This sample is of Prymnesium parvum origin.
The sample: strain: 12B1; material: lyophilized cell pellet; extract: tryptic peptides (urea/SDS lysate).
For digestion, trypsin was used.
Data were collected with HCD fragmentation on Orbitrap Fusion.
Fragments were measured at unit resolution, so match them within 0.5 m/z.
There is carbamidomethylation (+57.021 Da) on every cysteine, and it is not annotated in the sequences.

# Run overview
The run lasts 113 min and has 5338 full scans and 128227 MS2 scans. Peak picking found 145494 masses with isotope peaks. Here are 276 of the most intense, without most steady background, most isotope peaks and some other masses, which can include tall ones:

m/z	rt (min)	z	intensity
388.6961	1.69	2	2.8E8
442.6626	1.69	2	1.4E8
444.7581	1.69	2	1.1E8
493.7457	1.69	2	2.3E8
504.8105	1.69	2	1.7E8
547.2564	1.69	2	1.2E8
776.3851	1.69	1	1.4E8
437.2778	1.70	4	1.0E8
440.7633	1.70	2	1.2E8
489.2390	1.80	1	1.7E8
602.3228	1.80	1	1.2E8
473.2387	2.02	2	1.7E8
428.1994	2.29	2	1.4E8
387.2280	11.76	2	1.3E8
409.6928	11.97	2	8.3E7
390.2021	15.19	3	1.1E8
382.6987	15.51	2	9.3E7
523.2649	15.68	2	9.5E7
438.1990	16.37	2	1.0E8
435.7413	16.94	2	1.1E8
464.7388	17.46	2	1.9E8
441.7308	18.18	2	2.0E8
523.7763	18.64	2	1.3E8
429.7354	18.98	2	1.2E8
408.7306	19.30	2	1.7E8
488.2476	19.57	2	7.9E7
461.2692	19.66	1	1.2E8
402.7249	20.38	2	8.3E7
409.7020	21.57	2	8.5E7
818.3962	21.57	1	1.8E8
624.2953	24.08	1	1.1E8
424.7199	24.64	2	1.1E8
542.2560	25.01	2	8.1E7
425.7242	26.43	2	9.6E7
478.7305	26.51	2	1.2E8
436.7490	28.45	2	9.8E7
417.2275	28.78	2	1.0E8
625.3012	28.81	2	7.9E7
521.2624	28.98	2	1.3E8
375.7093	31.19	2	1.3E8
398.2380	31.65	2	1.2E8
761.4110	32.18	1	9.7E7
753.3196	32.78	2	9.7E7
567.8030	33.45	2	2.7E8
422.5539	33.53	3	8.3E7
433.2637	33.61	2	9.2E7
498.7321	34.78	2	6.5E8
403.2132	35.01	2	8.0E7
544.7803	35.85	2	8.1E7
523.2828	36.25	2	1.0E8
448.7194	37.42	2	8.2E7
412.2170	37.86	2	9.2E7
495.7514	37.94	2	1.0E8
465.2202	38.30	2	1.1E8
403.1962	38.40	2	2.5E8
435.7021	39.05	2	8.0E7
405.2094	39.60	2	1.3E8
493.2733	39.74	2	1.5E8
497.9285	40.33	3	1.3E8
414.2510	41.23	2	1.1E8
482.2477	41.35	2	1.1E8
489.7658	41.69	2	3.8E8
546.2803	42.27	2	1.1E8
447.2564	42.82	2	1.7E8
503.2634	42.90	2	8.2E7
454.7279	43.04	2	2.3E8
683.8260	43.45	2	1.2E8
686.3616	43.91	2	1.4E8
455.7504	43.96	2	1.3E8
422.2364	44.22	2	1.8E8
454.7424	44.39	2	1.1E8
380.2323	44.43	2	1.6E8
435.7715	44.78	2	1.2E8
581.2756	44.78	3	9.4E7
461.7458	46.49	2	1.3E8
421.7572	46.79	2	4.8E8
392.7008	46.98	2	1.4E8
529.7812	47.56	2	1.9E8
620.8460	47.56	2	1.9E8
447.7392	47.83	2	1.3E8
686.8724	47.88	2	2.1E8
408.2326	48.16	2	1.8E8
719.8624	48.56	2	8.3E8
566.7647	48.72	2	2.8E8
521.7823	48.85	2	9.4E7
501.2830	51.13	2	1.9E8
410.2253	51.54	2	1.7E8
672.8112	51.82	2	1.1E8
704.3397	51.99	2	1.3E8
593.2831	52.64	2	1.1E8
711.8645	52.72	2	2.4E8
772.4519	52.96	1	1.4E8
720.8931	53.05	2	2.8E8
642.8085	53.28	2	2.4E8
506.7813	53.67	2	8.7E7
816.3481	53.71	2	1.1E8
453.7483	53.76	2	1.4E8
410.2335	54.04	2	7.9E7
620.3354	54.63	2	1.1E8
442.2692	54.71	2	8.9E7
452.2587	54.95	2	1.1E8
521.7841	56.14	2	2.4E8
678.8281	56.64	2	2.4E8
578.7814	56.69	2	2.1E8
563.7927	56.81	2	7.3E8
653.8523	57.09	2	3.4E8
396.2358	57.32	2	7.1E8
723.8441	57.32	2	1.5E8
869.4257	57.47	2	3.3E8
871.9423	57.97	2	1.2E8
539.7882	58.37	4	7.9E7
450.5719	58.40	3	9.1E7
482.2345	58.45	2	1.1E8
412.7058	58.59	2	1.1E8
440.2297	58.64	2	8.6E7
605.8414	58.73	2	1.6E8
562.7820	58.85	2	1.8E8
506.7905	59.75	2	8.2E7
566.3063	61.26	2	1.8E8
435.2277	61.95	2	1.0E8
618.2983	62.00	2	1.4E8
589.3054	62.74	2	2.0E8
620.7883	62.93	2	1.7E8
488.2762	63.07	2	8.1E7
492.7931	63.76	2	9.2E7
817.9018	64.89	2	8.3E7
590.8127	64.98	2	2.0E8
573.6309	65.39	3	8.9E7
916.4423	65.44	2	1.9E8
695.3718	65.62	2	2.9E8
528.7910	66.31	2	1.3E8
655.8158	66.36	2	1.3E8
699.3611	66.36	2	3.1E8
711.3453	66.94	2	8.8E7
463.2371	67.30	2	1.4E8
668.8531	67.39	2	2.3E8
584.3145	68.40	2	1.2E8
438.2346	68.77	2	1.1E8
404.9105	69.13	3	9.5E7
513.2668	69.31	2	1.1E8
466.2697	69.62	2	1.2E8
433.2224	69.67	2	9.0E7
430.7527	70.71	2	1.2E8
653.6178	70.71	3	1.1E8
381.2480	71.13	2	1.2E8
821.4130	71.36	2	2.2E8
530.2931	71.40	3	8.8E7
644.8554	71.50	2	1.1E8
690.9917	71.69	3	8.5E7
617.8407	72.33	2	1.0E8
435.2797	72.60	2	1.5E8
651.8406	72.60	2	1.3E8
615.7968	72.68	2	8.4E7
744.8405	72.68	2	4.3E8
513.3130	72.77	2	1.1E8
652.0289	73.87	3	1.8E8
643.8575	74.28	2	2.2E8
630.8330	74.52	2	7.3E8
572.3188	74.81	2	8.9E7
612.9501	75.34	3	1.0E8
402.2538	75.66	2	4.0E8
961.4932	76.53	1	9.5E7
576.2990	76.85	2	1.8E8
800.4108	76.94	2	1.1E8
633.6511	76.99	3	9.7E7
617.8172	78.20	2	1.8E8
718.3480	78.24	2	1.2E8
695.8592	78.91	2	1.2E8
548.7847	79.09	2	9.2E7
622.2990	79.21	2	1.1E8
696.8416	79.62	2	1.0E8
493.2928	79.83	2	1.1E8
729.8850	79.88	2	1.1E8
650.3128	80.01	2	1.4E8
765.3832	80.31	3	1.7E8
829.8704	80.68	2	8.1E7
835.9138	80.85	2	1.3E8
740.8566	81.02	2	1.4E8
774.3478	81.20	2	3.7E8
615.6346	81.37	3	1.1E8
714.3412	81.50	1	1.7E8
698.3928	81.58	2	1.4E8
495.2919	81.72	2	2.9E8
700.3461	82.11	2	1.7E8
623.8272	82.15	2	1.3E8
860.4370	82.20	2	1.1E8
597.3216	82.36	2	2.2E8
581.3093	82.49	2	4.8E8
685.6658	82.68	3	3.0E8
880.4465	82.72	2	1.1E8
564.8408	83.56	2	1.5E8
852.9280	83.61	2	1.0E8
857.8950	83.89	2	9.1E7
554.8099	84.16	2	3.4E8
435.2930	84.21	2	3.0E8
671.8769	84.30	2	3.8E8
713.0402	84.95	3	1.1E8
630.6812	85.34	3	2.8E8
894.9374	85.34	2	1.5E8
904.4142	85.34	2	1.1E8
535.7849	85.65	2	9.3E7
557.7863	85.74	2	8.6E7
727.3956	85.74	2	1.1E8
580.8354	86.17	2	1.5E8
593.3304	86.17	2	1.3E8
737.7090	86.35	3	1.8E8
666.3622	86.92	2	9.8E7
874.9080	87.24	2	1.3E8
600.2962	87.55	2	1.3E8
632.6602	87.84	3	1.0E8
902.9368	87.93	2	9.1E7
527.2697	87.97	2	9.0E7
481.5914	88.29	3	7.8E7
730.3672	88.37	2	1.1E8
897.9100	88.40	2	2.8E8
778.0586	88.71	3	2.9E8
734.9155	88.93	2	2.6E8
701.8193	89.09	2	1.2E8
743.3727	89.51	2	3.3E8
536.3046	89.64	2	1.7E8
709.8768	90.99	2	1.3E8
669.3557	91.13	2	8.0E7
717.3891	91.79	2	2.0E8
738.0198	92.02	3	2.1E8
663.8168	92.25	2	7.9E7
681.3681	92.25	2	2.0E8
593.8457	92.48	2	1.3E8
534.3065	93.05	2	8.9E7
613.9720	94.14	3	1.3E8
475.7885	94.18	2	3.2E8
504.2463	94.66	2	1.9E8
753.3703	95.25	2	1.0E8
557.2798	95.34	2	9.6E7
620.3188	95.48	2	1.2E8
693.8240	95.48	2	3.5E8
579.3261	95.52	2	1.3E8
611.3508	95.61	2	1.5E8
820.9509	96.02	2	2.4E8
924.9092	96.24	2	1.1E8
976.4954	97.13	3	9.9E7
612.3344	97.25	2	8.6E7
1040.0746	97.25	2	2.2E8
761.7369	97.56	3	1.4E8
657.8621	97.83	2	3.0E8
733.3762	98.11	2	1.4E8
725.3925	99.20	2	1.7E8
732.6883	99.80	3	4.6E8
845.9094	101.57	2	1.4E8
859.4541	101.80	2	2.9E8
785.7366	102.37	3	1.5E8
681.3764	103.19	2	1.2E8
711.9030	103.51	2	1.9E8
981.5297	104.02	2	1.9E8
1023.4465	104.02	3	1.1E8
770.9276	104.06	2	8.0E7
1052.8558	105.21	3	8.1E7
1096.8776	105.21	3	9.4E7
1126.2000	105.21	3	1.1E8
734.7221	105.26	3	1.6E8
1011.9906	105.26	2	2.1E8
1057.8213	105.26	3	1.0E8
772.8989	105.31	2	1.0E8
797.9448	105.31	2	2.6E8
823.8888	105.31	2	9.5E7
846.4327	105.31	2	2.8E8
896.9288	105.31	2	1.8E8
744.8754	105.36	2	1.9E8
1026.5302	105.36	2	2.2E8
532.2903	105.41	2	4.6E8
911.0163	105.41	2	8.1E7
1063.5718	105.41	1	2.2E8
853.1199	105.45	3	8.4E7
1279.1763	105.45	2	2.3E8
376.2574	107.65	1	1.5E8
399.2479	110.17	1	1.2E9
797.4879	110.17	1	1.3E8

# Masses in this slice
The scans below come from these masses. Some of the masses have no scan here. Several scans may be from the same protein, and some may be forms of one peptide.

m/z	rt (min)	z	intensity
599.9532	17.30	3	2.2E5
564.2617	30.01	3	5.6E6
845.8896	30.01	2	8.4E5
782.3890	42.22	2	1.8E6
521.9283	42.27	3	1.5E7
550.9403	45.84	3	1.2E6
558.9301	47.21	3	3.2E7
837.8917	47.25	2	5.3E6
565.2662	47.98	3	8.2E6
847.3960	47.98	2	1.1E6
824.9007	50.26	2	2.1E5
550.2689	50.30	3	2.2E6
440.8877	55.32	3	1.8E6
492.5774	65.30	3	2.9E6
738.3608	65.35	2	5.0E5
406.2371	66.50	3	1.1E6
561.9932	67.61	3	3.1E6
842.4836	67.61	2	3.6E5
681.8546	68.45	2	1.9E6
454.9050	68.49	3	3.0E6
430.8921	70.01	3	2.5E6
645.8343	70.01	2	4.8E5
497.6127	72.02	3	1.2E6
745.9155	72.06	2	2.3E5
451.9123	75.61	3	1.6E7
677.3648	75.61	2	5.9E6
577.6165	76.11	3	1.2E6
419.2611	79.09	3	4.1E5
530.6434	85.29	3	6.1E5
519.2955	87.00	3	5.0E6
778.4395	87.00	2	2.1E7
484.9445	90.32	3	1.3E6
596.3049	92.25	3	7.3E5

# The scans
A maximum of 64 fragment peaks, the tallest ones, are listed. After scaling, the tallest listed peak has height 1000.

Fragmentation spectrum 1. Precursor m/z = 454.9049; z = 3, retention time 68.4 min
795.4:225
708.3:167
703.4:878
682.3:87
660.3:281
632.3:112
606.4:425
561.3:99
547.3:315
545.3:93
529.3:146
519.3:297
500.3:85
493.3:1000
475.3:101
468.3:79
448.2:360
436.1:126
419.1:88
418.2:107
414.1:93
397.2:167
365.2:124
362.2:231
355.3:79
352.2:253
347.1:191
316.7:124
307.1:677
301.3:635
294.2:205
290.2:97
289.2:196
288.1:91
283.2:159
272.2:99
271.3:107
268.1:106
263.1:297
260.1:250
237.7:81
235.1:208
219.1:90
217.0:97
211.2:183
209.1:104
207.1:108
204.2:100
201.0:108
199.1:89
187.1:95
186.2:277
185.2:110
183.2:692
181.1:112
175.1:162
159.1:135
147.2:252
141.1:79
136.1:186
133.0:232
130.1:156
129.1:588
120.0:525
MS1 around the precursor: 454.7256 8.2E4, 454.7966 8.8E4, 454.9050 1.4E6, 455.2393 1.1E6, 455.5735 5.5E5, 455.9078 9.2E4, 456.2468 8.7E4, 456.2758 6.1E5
Fragment ions: y1 147.2, y2 307.1, y4 493.3, y5 606.4, y6 703.4, y6^2 352.2, b2 186.2, b3 301.3, b4 448.2, b5 547.3, b6 660.3, y1-H2O 129.1, y2-H2O 289.2, y3-H2O 418.2, b3-H2O 283.2, immonium F 120.0
First choice: GKDFVLPIGECK (very strong, 99%)
From: Pyruvate dehydrogenase E1 component subunit beta (AB1Y20_019886, A0AB34JWF9)

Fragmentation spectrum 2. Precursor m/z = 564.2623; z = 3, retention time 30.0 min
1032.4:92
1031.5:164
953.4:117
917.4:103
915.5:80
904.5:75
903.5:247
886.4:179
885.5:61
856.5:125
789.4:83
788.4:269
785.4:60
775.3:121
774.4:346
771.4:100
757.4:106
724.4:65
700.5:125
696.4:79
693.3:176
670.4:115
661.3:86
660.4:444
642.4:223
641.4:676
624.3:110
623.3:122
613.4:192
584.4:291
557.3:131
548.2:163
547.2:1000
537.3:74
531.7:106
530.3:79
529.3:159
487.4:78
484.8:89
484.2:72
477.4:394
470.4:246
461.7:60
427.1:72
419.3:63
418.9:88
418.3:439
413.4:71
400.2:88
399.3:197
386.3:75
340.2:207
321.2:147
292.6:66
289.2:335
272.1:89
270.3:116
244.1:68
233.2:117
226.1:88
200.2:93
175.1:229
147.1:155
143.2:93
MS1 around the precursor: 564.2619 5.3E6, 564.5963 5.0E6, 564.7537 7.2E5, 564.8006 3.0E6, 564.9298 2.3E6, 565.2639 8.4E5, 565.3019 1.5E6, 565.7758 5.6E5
Fragment ions: y1 175.1, y2 289.2, y3 418.3, y4 547.2, y5 660.4, y6 774.4, y7 903.5, b2 270.3, b3 399.3, b3^2 200.2, b4 470.4, b5 584.4, b5^2 292.6, b6 641.4, b6^2 321.2, b7 788.4, b8 917.4, b9 1031.5, y2-NH3 272.1, y4-H2O 529.3, y6-NH3 757.4, y7-H2O 885.5, y7-NH3 886.4, b6-H2O 623.3, a6 613.4, y4 M+1 548.2, y5 M+1 661.3, y6 M+1 775.3, b7 M+1 789.4, y7 M+1 904.5, b9 M+1 1032.4
First choice: RLEANGM[Oxidation]ENIEENR (very strong, 99%)
From: Fructose-bisphosphate aldolase (AB1Y20_009812, A0AB34K5M0)

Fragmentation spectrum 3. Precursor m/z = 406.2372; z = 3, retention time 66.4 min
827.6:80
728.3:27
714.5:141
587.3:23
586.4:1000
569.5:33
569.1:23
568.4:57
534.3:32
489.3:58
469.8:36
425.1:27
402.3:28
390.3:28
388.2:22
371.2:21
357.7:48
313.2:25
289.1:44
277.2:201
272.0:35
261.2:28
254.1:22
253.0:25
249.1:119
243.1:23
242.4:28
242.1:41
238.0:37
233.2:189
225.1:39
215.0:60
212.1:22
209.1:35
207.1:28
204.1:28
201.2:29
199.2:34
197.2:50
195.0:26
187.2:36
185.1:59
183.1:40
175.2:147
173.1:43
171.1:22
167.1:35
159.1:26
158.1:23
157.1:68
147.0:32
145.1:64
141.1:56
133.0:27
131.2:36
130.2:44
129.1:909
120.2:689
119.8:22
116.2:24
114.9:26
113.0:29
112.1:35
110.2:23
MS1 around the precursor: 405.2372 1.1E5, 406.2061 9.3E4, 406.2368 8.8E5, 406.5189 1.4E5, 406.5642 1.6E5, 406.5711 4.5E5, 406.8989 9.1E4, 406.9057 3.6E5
Fragment ions: y1 175.2, y2 289.1, y3 402.3, y4 489.3, y5 586.4, y6 714.5, y6^2 357.7, y7 827.6, b2 261.2, b3 390.3, a2 233.2, immonium F 120.2, y5 M+1 587.3
First choice: LFELKPSLNR (very strong, 99%)
From: Protein kinase domain-containing protein (AB1Y20_017668, A0AB34JP28)

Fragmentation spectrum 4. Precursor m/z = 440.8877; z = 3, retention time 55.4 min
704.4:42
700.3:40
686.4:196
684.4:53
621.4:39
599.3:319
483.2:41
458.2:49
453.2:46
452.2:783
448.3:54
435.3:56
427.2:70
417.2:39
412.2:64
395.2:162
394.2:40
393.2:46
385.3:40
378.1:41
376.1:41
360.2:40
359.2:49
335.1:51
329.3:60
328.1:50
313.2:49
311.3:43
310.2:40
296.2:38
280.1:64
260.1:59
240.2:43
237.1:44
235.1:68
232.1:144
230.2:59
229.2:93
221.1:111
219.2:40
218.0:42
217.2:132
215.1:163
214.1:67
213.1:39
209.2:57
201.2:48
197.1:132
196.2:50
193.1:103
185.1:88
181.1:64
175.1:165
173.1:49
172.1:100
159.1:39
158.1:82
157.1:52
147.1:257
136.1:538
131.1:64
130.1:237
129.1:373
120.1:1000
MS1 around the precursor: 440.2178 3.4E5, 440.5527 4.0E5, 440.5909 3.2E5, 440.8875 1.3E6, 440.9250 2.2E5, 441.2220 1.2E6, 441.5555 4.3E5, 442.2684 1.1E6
Fragment ions: y1 175.1, y2 232.1, y3 395.2, y4 452.2, y5 599.3, y6 700.3, b3 329.3, b4 458.2, b5 621.4, y1-H2O 157.1, y1-NH3 158.1, y2-H2O 214.1, y2-NH3 215.1, b2-NH3 213.1, immonium F 120.1, immonium Y 136.1, y4 M+1 453.2
First choice: TKVEYTFGYGR (very strong, 99%)
From: Uncharacterized protein (AB1Y20_011558, A0AB34IJH0)

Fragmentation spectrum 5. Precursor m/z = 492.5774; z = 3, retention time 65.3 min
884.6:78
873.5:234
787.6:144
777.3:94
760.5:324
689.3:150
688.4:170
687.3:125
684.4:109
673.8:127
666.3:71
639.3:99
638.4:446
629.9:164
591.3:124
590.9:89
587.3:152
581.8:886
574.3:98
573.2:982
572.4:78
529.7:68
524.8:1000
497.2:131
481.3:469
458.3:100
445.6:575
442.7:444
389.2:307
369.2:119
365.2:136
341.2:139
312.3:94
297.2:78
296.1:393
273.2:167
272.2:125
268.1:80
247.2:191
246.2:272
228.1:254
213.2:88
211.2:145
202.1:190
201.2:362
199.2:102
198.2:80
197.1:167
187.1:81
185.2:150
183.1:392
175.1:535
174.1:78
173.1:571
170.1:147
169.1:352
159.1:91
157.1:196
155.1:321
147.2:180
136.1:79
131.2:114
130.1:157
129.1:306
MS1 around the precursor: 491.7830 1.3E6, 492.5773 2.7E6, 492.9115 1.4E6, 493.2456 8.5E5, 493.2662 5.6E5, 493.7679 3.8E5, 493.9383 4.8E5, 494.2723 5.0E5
Fragment ions: y1 175.1, y4 591.3, y6 777.3, y6^2 389.2, y7^2 445.6, y8^2 481.3, y9^2 524.8, y10^2 581.8, y11^2 638.4, y12^2 673.8, b2 201.2, b11^2 573.2, y1-H2O 157.1, y5-H2O 688.4, b2-H2O 183.1, b5-H2O 497.2, b7-H2O^2 341.2, a2 173.1, b3-H2O or y4^2 296.1
First choice: EALNSALADEMRR (very strong, 99%)
From: Pyruvate dehydrogenase E1 component subunit beta (AB1Y20_019886, A0AB34JWF9)

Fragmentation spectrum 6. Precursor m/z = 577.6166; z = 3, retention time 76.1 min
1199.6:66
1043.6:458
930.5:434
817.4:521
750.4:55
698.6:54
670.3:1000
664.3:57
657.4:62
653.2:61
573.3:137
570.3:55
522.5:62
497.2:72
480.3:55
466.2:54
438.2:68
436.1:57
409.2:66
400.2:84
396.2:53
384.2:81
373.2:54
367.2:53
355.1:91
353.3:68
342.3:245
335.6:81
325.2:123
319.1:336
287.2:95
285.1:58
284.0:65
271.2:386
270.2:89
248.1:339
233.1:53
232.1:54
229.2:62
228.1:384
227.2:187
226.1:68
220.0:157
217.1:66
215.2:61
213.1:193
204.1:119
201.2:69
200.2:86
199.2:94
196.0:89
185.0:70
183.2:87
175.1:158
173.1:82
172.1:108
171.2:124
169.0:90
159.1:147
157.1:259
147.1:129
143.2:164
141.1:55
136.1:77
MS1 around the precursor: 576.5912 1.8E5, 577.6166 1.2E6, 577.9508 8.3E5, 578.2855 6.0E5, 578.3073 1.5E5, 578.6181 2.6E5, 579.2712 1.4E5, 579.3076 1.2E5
Fragment ions: y1 175.1, y3 436.1, y4 573.3, y4^2 287.2, y5 670.3, y6 817.4, y6^2 409.2, y7 930.5, y8 1043.6, y10 1199.6, y11^2 657.4, b2 248.1, b3 319.1, y1-H2O 157.1, b4-H2O 400.2, a2 220.0, b7-H2O^2 or y5^2 335.6
First choice: SCAVNGVLLFPHCTR (very strong, 99%)
From: SSD domain-containing protein (AB1Y20_009680, A0AB34K6L1)

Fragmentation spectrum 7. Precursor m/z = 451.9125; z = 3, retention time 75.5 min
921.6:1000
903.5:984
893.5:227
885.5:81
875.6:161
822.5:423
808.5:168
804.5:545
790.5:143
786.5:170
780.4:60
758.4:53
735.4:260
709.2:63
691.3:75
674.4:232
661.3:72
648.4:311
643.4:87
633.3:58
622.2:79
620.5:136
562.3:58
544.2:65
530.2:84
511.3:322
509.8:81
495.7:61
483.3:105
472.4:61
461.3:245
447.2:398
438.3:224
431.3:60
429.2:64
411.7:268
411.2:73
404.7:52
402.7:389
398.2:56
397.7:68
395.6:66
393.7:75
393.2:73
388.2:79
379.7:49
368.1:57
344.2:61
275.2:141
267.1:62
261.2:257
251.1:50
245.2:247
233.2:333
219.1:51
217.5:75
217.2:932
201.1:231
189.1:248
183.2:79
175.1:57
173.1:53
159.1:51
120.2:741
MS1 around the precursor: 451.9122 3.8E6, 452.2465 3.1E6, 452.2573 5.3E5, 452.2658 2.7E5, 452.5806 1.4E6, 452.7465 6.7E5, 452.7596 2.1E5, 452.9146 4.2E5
Fragment ions: y2 189.1, b2 261.2, b4 511.3, b5 648.4, b6 735.4, b6^2 368.1, b7 822.5, b7^2 411.7, b7^3 275.2, b8 921.6, b8^2 461.3, b9^2 509.8, b7-H2O 804.5, b7-H2O^2 402.7, b8-H2O 903.5, a2 233.2, a4 483.3, immonium F 120.2
First choice: IFLHHSSVPFVA (very strong, 99%)
From: Uncharacterized protein (AB1Y20_011558, A0AB34IJH0)

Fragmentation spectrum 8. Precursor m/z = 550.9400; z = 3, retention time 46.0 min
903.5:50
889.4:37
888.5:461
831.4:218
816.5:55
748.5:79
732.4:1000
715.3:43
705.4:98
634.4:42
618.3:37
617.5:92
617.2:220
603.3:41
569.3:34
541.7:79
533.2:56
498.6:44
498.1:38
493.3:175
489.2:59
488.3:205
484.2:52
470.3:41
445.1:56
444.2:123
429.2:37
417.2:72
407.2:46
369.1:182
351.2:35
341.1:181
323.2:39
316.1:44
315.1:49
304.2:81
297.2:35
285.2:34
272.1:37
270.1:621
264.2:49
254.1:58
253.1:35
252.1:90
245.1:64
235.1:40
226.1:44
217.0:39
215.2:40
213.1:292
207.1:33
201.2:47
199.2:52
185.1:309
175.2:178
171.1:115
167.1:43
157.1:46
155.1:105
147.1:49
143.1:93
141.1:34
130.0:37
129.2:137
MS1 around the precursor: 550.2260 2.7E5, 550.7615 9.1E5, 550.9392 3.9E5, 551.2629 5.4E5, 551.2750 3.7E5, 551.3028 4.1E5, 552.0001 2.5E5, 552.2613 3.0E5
Fragment ions: -
First choice: no peptide assigned

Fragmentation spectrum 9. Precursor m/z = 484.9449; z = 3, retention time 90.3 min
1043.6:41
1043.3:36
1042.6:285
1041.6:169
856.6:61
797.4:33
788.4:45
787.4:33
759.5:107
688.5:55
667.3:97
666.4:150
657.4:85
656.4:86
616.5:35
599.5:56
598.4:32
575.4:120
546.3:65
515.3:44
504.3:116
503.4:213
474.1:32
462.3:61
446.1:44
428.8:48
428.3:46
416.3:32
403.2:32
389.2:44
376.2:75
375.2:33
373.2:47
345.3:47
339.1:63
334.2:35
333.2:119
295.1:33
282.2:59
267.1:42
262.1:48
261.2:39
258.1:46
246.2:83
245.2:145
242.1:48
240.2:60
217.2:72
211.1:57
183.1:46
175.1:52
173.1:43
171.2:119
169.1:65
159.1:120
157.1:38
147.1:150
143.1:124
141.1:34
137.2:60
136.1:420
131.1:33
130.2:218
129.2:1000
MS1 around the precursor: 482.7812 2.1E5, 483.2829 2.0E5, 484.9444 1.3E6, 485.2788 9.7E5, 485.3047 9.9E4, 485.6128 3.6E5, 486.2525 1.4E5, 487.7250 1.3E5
Fragment ions: y1 147.1, y2 246.2, y3 333.2, y5 503.4, y6 666.4, y7 797.4, y9 1041.6, b2 171.2, b6 656.4, b7 787.4, y1-H2O 129.2, a2 143.1, immonium Y 136.1
First choice: LGIKPFMYGLSVK (very strong, 99%)
From: 60S acidic ribosomal protein P0 (AB1Y20_015062, A0AB34JZA0)

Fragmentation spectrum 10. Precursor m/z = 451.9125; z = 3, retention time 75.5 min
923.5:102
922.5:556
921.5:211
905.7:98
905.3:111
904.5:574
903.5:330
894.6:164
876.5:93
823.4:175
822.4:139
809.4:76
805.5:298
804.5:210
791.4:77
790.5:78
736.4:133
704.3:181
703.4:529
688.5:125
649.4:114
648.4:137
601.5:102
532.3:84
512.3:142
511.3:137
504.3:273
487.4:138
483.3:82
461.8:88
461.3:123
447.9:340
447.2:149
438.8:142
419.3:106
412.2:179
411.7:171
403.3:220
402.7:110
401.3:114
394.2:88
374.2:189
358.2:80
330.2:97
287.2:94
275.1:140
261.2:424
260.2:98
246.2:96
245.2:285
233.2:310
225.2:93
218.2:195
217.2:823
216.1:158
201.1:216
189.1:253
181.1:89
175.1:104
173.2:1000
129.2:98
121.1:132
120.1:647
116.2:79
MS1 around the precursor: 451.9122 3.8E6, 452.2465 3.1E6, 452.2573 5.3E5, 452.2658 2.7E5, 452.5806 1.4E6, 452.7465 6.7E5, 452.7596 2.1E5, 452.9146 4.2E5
Same precursor as scan 7 and at about the same time. Recurring here: scan 7's b2, b4, b5, b7, b7^2, b8, b8^2 and y2.
Fragment ions: y2 189.1, y5 532.3, b2 261.2, b3 374.2, b4 511.3, b5 648.4, b7 822.4, b7^2 411.7, b8 921.5, b8^2 461.3, b8-H2O 903.5, a2 233.2, immonium F 120.1
First choice: IFLHHSSVPFVA (very strong, 99%)
From: Uncharacterized protein (AB1Y20_011558, A0AB34IJH0)

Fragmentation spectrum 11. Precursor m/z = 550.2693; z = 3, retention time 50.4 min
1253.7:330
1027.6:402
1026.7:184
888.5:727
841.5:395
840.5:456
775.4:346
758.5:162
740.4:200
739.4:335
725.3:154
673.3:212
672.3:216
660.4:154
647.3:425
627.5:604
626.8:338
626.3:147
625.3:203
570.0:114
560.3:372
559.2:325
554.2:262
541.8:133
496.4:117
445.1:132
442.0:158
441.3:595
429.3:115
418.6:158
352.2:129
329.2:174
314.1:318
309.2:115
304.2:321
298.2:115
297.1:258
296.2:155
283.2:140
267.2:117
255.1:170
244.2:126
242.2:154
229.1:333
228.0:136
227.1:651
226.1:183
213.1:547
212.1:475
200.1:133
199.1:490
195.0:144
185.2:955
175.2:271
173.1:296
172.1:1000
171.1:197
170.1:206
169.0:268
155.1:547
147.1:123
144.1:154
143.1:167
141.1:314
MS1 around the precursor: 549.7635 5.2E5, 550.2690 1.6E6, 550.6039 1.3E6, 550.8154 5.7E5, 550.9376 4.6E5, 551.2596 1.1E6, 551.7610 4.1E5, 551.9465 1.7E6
Fragment ions: y1 175.2, y2 304.2, y3 441.3, y4 554.2, y5 625.3, y6 739.4, y7 840.5, y8^3 314.1, y9 1026.7, y11^2 626.8, y11^3 418.6, b2 172.1, b3 229.1, b2-NH3 155.1, b3-NH3 212.1, b4-NH3 309.2, y6 M+1 740.4
First choice: NGGPAPESVTNAIHER (very strong, 99%)
From: phosphoglucomutase (alpha-D-glucose-1,6-bisphosphate-dependent) (AB1Y20_019771, A0AB34JVD1)

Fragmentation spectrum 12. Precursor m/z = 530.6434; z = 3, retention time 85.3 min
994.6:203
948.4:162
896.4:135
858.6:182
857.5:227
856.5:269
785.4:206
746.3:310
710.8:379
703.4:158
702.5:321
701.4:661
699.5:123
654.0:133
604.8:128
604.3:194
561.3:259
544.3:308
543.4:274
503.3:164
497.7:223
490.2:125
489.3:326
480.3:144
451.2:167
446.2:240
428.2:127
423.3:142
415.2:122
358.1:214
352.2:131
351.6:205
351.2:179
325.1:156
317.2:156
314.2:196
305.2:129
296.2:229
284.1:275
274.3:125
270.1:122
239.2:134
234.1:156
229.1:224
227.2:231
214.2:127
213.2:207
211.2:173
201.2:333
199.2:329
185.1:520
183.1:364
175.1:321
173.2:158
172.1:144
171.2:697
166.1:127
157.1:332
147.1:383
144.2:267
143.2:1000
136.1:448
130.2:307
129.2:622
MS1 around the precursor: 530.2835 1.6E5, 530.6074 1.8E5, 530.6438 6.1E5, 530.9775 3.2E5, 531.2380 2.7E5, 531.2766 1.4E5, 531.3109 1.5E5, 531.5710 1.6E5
Fragment ions: y1 147.1, y3 317.2, y4 446.2, y5 543.4, y7 785.4, y8 856.5, y11^2 604.3, y12^2 654.0, y13^2 710.8, y14^2 746.3, b2 171.2, b3 284.1, y1-H2O 129.2, y4-H2O 428.2, a2 143.2, y9^2 or y14^3 497.7
First choice: VAIVTLHALEPEGLK (very strong, 99%)
From: Hexosyltransferase (AB1Y20_015979, A0AB34K241)

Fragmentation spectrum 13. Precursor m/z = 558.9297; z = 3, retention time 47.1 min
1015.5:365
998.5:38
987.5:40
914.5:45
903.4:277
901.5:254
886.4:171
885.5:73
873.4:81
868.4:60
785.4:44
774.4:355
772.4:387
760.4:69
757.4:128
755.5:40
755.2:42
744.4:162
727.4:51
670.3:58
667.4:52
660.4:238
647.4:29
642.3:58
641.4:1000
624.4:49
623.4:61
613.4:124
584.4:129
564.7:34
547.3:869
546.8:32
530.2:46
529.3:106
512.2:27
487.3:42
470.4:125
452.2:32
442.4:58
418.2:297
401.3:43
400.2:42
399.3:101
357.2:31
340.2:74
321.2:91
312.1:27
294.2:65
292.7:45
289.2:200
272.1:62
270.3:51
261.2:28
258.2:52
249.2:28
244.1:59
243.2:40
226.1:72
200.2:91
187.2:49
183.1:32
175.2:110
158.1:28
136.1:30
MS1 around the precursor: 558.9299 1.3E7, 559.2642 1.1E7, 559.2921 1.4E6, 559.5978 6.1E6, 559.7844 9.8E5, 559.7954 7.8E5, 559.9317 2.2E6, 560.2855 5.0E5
Against scan 2, this peptide measures about 16.00 Da lighter. The peaks in common include that scan's b6^2, y1, y2, y3, y4, y5, y6 and y7. Moved by the same mass: scan 2's b7 to 772.4, b8 to 901.5, b9 to 1015.5.
Fragment ions: y1 175.2, y2 289.2, y3 418.2, y4 547.3, y5 660.4, y6 774.4, y7 903.4, b2 270.3, b3 399.3, b3^2 200.2, b4 470.4, b5 584.4, b5^2 292.7, b6 641.4, b6^2 321.2, b7 772.4, b8 901.5, b9 1015.5, y1-NH3 158.1, y2-NH3 272.1, y4-H2O 529.3, y6-NH3 757.4, y7-H2O 885.5, y7-NH3 886.4, b6-H2O 623.4, b9-NH3 998.5, a6 613.4, a7 744.4, a8 873.4
First choice: RLEANGMENIEENR (very strong, 99%)
From: Fructose-bisphosphate aldolase (AB1Y20_009812, A0AB34K5M0)

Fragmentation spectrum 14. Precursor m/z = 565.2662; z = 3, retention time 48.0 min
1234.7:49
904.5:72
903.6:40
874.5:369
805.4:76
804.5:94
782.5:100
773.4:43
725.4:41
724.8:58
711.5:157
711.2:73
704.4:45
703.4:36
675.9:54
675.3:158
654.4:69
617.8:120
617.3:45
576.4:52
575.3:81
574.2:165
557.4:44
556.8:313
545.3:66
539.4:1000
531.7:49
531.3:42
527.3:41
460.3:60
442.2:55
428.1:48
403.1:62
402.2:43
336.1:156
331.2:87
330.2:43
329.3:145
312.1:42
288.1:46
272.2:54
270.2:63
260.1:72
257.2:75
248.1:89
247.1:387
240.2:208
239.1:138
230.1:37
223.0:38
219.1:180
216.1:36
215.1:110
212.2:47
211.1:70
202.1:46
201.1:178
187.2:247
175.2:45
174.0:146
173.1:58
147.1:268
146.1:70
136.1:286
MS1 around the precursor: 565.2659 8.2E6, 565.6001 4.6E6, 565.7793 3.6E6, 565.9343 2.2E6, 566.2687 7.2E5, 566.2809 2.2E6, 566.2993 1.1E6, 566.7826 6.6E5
Fragment ions: y1 147.1, y2 260.1, y3 331.2, y4 460.3, y5 575.3, y6 703.4, y7 804.5, y8 903.6, y10^2 531.3, y12^2 617.3, y13^2 675.3, b2 247.1, y4-H2O 442.2, a2 219.1
First choice: MDVDGDGTVTKDEAIK (very strong, 99%)
From: EF-hand domain-containing protein (AB1Y20_017600, A0AB34JNV8)

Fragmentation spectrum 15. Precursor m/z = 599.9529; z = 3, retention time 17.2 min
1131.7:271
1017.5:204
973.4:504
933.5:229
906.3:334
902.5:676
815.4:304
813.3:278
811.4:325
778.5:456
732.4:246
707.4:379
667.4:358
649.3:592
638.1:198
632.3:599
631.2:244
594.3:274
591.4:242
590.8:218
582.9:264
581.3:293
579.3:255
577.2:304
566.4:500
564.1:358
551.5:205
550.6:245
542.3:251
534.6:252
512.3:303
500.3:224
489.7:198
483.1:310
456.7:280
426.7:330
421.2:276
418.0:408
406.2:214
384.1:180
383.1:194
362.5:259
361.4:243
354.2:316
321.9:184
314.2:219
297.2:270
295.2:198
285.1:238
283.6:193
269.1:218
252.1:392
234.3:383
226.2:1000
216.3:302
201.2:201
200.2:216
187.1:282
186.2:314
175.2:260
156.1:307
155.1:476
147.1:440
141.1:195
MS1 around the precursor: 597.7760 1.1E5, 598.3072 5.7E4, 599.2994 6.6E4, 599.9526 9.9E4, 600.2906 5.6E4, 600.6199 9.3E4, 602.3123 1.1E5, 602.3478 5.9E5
Fragment ions: y1 147.1, y6 707.4, y6^2 354.2, y7 778.5, y8 906.3, y10 1131.7, y10^2 566.4, b2 252.1, b7 667.4, b8^2 383.1, b6-NH3 579.3, b7-H2O 649.3, y3 or b4-H2O 406.2, parent-H2O^3 594.3
First choice: NHTAATAPQQAGEDMKK (very strong, 98%)
From: EF-hand domain-containing protein (AB1Y20_002541, A0AB34JC44)

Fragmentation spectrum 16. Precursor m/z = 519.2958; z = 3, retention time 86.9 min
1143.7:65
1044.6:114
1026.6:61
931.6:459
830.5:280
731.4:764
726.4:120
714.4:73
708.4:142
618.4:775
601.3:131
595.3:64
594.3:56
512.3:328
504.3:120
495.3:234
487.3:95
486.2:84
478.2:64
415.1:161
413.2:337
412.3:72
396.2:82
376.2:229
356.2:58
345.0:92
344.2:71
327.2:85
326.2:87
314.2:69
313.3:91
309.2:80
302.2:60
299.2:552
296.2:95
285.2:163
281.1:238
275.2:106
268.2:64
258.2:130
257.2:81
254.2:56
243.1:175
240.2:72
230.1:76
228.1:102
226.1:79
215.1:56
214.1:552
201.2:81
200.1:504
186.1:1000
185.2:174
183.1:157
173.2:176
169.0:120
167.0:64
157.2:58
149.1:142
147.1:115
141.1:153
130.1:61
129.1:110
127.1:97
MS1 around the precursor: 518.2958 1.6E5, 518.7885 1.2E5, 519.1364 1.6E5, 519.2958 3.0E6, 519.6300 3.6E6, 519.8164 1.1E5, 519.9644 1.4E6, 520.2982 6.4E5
Fragment ions: y1 147.1, y2 275.2, y3 376.2, y4 504.3, y5 618.4, y6 731.4, y7 830.5, y8 931.6, y9 1044.6, y10 1143.7, b2 214.1, b3 285.2, b5 512.3, b7 726.4, y1-H2O 129.1, y2-NH3 258.2, y4-H2O 486.2, y4-NH3 487.3, y5-NH3 601.3, y6-NH3 714.4, y9-H2O 1026.6, b3-NH3 268.2, b4-NH3 396.2, b5-NH3 495.3, b7-H2O 708.4, a2 186.1, a3 or y2-H2O 257.2, b4 or b8^2 413.2
First choice: NVAQVLTVINQTQK (very strong, 99%)
From: 60S ribosomal protein L35 (AB1Y20_022697, A0AB34JJK4)

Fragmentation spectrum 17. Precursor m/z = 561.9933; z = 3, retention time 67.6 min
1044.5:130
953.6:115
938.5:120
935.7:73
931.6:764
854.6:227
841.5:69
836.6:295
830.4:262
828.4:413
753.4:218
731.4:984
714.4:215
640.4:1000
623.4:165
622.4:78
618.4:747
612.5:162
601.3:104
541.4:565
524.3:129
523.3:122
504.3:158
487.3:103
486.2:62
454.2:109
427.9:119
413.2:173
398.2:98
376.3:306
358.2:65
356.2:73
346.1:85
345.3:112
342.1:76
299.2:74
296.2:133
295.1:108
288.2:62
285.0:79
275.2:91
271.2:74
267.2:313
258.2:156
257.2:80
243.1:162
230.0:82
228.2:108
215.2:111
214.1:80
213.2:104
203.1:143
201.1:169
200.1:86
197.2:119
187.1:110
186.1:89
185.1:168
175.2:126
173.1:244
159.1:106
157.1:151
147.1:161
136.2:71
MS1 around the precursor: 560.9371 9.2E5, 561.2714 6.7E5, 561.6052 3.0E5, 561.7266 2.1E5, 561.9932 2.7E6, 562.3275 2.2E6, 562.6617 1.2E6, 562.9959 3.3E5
Relative to scan 16, this peptide measures about 128.09 Da heavier. The peaks in common include that scan's y2, y3, y4, y5, y6, y7, y8 and y9. Shifted by that mass: scan 16's b2 to 342.1 (b3 here), b3 to 413.2 (b4 here), b5 to 640.4 (b6 here), b7 to 854.6 (b8 here).
Fragment ions: y1 147.1, y2 275.2, y3 376.3, y4 504.3, y5 618.4, y6 731.4, y7 830.4, y8 931.6, y9 1044.5, b2 243.1, b3 342.1, b4 413.2, b5 541.4, b5^2 271.2, b6 640.4, b7 753.4, b8 854.6, b8^2 427.9, b9 953.6, y2-H2O 257.2, y2-NH3 258.2, y3-H2O 358.2, y4-H2O 486.2, y5-NH3 601.3, y6-NH3 714.4, b5-NH3 524.3, b6-H2O 622.4, b6-NH3 623.4, b9-H2O 935.7, a2 215.2
First choice: KNVAQVLTVINQTQK (very strong, 99%)
From: 60S ribosomal protein L35 (AB1Y20_022697, A0AB34JJK4)

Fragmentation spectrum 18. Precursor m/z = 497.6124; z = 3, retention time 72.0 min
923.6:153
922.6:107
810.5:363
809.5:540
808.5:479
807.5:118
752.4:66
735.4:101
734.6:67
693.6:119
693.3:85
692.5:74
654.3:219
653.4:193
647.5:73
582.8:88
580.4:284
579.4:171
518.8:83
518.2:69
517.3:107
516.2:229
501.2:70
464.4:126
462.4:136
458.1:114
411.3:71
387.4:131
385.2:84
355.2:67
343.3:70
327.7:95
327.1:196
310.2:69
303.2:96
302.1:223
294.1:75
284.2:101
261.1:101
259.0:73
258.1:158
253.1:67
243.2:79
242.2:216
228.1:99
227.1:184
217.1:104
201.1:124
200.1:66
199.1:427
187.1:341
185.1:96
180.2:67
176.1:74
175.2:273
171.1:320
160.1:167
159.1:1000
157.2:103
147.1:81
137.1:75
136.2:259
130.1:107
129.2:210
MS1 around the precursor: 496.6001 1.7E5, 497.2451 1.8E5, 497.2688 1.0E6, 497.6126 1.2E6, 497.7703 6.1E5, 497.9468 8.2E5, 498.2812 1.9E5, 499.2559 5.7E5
Fragment ions: y1 175.2, y3 387.4, y4 516.2, y5 653.4, y6 752.4, y7 809.5, y8 922.6, y11^2 582.8, b2 199.1, b4 385.2, y1-H2O 157.2, y6-H2O 734.6, b3-H2O 310.2, a2 171.1, y4 M+1 517.3, y7 M+1 810.5
First choice: TPEGALIGVHEIVR (very strong, 99%)
From: phosphoglucomutase (alpha-D-glucose-1,6-bisphosphate-dependent) (AB1Y20_019771, A0AB34JVD1)

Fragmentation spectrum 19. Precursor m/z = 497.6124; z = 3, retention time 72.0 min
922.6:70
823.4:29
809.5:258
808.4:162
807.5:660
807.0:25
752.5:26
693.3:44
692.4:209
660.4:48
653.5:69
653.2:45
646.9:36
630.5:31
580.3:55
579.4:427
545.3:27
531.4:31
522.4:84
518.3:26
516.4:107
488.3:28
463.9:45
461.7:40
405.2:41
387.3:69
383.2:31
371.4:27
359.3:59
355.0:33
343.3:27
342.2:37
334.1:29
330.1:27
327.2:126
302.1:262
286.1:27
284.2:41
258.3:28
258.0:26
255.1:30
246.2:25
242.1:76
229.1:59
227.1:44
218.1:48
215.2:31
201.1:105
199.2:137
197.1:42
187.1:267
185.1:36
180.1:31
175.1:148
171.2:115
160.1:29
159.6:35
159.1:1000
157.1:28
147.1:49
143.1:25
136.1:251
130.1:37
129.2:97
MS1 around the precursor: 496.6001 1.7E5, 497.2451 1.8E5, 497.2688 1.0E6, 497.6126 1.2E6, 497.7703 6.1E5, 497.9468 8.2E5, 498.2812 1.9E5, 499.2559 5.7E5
The same precursor as scan 18 and at about the same time. Recurring here: that scan's b2, y1, y3, y4, y5, y6, y7 and y8.
Fragment ions: y1 175.1, y3 387.3, y4 516.4, y5 653.5, y5^2 327.2, y6 752.5, y7 809.5, y7^2 405.2, y8 922.6, y12^2 646.9, b2 199.2, b10^2 488.3, y1-H2O 157.1, a2 171.2
First choice: TPEGALIGVHEIVR (very strong, 99%)
From: phosphoglucomutase (alpha-D-glucose-1,6-bisphosphate-dependent) (AB1Y20_019771, A0AB34JVD1)

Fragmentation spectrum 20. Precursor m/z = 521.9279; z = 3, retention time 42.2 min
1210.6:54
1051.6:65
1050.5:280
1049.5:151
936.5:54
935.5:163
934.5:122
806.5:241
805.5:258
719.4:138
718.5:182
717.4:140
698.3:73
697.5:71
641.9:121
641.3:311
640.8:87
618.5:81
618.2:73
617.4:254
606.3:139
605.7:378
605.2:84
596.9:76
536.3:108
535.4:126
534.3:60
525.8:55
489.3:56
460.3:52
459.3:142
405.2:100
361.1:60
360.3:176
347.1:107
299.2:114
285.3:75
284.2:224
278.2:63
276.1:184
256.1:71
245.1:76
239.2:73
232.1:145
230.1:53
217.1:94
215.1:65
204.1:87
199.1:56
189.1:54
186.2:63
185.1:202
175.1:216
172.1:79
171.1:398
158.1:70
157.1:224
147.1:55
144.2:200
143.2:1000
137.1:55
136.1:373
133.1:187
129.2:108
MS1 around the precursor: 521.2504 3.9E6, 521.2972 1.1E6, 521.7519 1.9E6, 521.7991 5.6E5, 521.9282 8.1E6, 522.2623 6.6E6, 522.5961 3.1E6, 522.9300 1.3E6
Fragment ions: y1 175.1, y3 360.3, y4 459.3, y6 617.4, y7 718.5, y8 805.5, y9 934.5, y10 1049.5, y11^2 605.7, y12^2 641.3, y13^2 697.5, b2 171.1, b3 284.2, y1-H2O 157.1, a2 143.2, a3 256.1, y3 M+1 361.1, y4 M+1 460.3
First choice: GLLACDESTGTVGKR (very strong, 99%)
From: Fructose-bisphosphate aldolase (AB1Y20_009812, A0AB34K5M0)

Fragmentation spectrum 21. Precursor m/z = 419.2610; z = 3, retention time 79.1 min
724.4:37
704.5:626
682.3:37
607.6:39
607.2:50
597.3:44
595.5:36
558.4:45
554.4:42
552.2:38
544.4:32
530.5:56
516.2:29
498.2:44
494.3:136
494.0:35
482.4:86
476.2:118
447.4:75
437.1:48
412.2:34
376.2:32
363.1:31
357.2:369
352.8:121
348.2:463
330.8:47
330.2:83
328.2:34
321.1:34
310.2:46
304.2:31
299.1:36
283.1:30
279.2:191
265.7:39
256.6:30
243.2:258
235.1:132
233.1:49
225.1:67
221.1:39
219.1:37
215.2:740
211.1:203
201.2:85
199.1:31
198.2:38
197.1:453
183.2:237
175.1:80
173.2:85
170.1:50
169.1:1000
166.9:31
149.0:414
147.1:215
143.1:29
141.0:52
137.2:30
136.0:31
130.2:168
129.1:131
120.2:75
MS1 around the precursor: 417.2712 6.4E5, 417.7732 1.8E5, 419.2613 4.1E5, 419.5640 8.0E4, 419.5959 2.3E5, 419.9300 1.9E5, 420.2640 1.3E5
Fragment ions: y1 147.1, y3 357.2, y4 494.3, y6 704.5, y6^2 352.8, b2 243.2, y1-H2O 129.1, y1-NH3 130.2, b2-H2O 225.1, a2 215.2
First choice: ELLPVPIHPIK (very strong, 99%)
From: FAD dependent oxidoreductase domain-containing protein (AB1Y20_021284, A0AB34JLK5)

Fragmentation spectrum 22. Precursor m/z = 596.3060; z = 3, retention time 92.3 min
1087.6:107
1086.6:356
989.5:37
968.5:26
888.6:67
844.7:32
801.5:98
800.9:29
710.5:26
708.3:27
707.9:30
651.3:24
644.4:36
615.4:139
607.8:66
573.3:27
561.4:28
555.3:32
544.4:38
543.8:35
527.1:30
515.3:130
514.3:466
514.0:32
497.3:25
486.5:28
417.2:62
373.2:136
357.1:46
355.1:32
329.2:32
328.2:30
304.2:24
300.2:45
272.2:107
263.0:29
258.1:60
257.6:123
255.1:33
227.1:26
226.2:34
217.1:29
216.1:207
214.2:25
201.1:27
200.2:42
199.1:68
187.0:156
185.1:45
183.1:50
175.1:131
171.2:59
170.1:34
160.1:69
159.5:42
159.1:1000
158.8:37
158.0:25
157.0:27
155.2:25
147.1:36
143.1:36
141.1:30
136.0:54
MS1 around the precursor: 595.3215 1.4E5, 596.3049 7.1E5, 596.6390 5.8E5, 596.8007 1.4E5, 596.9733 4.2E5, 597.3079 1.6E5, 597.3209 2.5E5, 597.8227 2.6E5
Fragment ions: y1 175.1, y2 304.2, y3 417.2, y4 514.3, y4^2 257.6, y5 615.4, y6 801.5, y7 888.6, y8 989.5, y9 1086.6, y9^2 543.8, y10^2 607.8, y12^2 707.9, y13^2 800.9, b2 187.0, b3 373.2, b5 573.3, y4-NH3 497.3, b5-H2O 555.3, b9-H2O 968.5, immonium W 159.1, y4 M+1 515.3, y9 M+1 1087.6
First choice: DAWLSKPTSWTPLER (very strong, 99%)
From: cysteine--tRNA ligase (AB1Y20_019491, A0AB34JUA8)

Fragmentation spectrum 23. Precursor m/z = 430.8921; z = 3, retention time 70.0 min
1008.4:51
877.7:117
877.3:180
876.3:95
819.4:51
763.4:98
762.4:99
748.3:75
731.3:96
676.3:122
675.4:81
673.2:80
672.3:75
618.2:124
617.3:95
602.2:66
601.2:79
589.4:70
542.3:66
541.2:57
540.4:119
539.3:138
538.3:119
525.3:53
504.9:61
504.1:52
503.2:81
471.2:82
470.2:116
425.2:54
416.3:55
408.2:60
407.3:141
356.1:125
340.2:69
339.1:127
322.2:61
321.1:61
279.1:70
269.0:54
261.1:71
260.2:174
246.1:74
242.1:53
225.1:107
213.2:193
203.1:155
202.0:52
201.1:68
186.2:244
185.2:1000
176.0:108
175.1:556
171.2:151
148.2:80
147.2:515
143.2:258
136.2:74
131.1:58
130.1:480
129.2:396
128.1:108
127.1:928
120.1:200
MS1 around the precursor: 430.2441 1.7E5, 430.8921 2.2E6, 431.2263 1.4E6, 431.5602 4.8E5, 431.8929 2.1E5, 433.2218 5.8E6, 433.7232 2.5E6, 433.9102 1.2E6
Fragment ions: y1 147.2, y2 260.2, y3 407.3, y4 538.3, y5 675.4, y6 762.4, y10^2 589.4, b2 213.2, y1-H2O 129.2, y1-NH3 130.1, y2-H2O 242.1, a2 185.2, immonium F 120.1
First choice: IVAMNSHMFLK (very strong, 99%)
From: rRNA 2'-O-methyltransferase fibrillarin (AB1Y20_006430, A0AB34J2Q3)

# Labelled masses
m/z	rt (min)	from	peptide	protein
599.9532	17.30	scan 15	NHTAATAPQQAGEDMKK	EF-hand domain-containing protein (A0AB34JC44)
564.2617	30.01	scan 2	RLEANGM[Oxidation]ENIEENR	Fructose-bisphosphate aldolase (A0AB34K5M0)
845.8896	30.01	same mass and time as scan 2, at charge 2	RLEANGM[Oxidation]ENIEENR	Fructose-bisphosphate aldolase (A0AB34K5M0)
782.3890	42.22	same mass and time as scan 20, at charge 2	GLLACDESTGTVGKR	Fructose-bisphosphate aldolase (A0AB34K5M0)
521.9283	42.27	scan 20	GLLACDESTGTVGKR	Fructose-bisphosphate aldolase (A0AB34K5M0)
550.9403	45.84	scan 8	no label	-
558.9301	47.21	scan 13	RLEANGMENIEENR	Fructose-bisphosphate aldolase (A0AB34K5M0)
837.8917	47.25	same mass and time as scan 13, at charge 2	RLEANGMENIEENR	Fructose-bisphosphate aldolase (A0AB34K5M0)
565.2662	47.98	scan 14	MDVDGDGTVTKDEAIK	EF-hand domain-containing protein (A0AB34JNV8)
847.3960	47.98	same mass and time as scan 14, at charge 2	MDVDGDGTVTKDEAIK	EF-hand domain-containing protein (A0AB34JNV8)
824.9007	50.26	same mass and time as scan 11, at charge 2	NGGPAPESVTNAIHER	phosphoglucomutase (alpha-D-glucose-1,6-bisphosphate-dependent) (A0AB34JVD1)
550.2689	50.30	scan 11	NGGPAPESVTNAIHER	phosphoglucomutase (alpha-D-glucose-1,6-bisphosphate-dependent) (A0AB34JVD1)
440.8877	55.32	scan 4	TKVEYTFGYGR	Uncharacterized protein (A0AB34IJH0)
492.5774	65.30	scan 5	EALNSALADEMRR	Pyruvate dehydrogenase E1 component subunit beta (A0AB34JWF9)
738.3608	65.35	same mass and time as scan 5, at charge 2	EALNSALADEMRR	Pyruvate dehydrogenase E1 component subunit beta (A0AB34JWF9)
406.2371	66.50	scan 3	LFELKPSLNR	Protein kinase domain-containing protein (A0AB34JP28)
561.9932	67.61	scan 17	KNVAQVLTVINQTQK	60S ribosomal protein L35 (A0AB34JJK4)
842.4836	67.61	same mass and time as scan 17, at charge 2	KNVAQVLTVINQTQK	60S ribosomal protein L35 (A0AB34JJK4)
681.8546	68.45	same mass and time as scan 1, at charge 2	GKDFVLPIGECK	Pyruvate dehydrogenase E1 component subunit beta (A0AB34JWF9)
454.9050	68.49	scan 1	GKDFVLPIGECK	Pyruvate dehydrogenase E1 component subunit beta (A0AB34JWF9)
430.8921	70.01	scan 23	IVAMNSHMFLK	rRNA 2'-O-methyltransferase fibrillarin (A0AB34J2Q3)
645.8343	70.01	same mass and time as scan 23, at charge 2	IVAMNSHMFLK	rRNA 2'-O-methyltransferase fibrillarin (A0AB34J2Q3)
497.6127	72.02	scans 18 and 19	TPEGALIGVHEIVR	phosphoglucomutase (alpha-D-glucose-1,6-bisphosphate-dependent) (A0AB34JVD1)
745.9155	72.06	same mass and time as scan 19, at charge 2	TPEGALIGVHEIVR	phosphoglucomutase (alpha-D-glucose-1,6-bisphosphate-dependent) (A0AB34JVD1)
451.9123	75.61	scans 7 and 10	IFLHHSSVPFVA	Uncharacterized protein (A0AB34IJH0)
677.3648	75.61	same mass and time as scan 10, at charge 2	IFLHHSSVPFVA	Uncharacterized protein (A0AB34IJH0)
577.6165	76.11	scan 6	SCAVNGVLLFPHCTR	SSD domain-containing protein (A0AB34K6L1)
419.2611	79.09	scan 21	ELLPVPIHPIK	FAD dependent oxidoreductase domain-containing protein (A0AB34JLK5)
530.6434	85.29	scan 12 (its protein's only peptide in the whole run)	VAIVTLHALEPEGLK	Hexosyltransferase (A0AB34K241) (rests on one peptide)
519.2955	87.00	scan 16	NVAQVLTVINQTQK	60S ribosomal protein L35 (A0AB34JJK4)
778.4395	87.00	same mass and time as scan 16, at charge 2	NVAQVLTVINQTQK	60S ribosomal protein L35 (A0AB34JJK4)
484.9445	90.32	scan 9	LGIKPFMYGLSVK	60S acidic ribosomal protein P0 (A0AB34JZA0)
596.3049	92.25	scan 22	DAWLSKPTSWTPLER	cysteine--tRNA ligase (A0AB34JUA8)

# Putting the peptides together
- Scans 1 and 5: 2 peptides of Pyruvate dehydrogenase E1 component subunit beta (AB1Y20_019886, A0AB34JWF9). These scans cover residues 33-45 and 214-225 of its 357 residues.
- Scans 2, 13 and 20: 2 peptides of Fructose-bisphosphate aldolase (AB1Y20_009812, A0AB34K5M0). These scans cover residues 60-87 of its 395 residues.
- Scans 4, 7 and 10: 2 peptides of Uncharacterized protein (AB1Y20_011558, A0AB34IJH0). These scans cover residues 691-701 and 709-720 of its 720 residues.
- Scans 11, 18 and 19: 2 peptides of phosphoglucomutase (alpha-D-glucose-1,6-bisphosphate-dependent) (AB1Y20_019771, A0AB34JVD1). These scans cover residues 229-244 and 520-533 of its 686 residues.
- Scans 16 and 17: 2 peptides of 60S ribosomal protein L35 (AB1Y20_022697, A0AB34JJK4). These scans cover residues 51-65 of its 122 residues.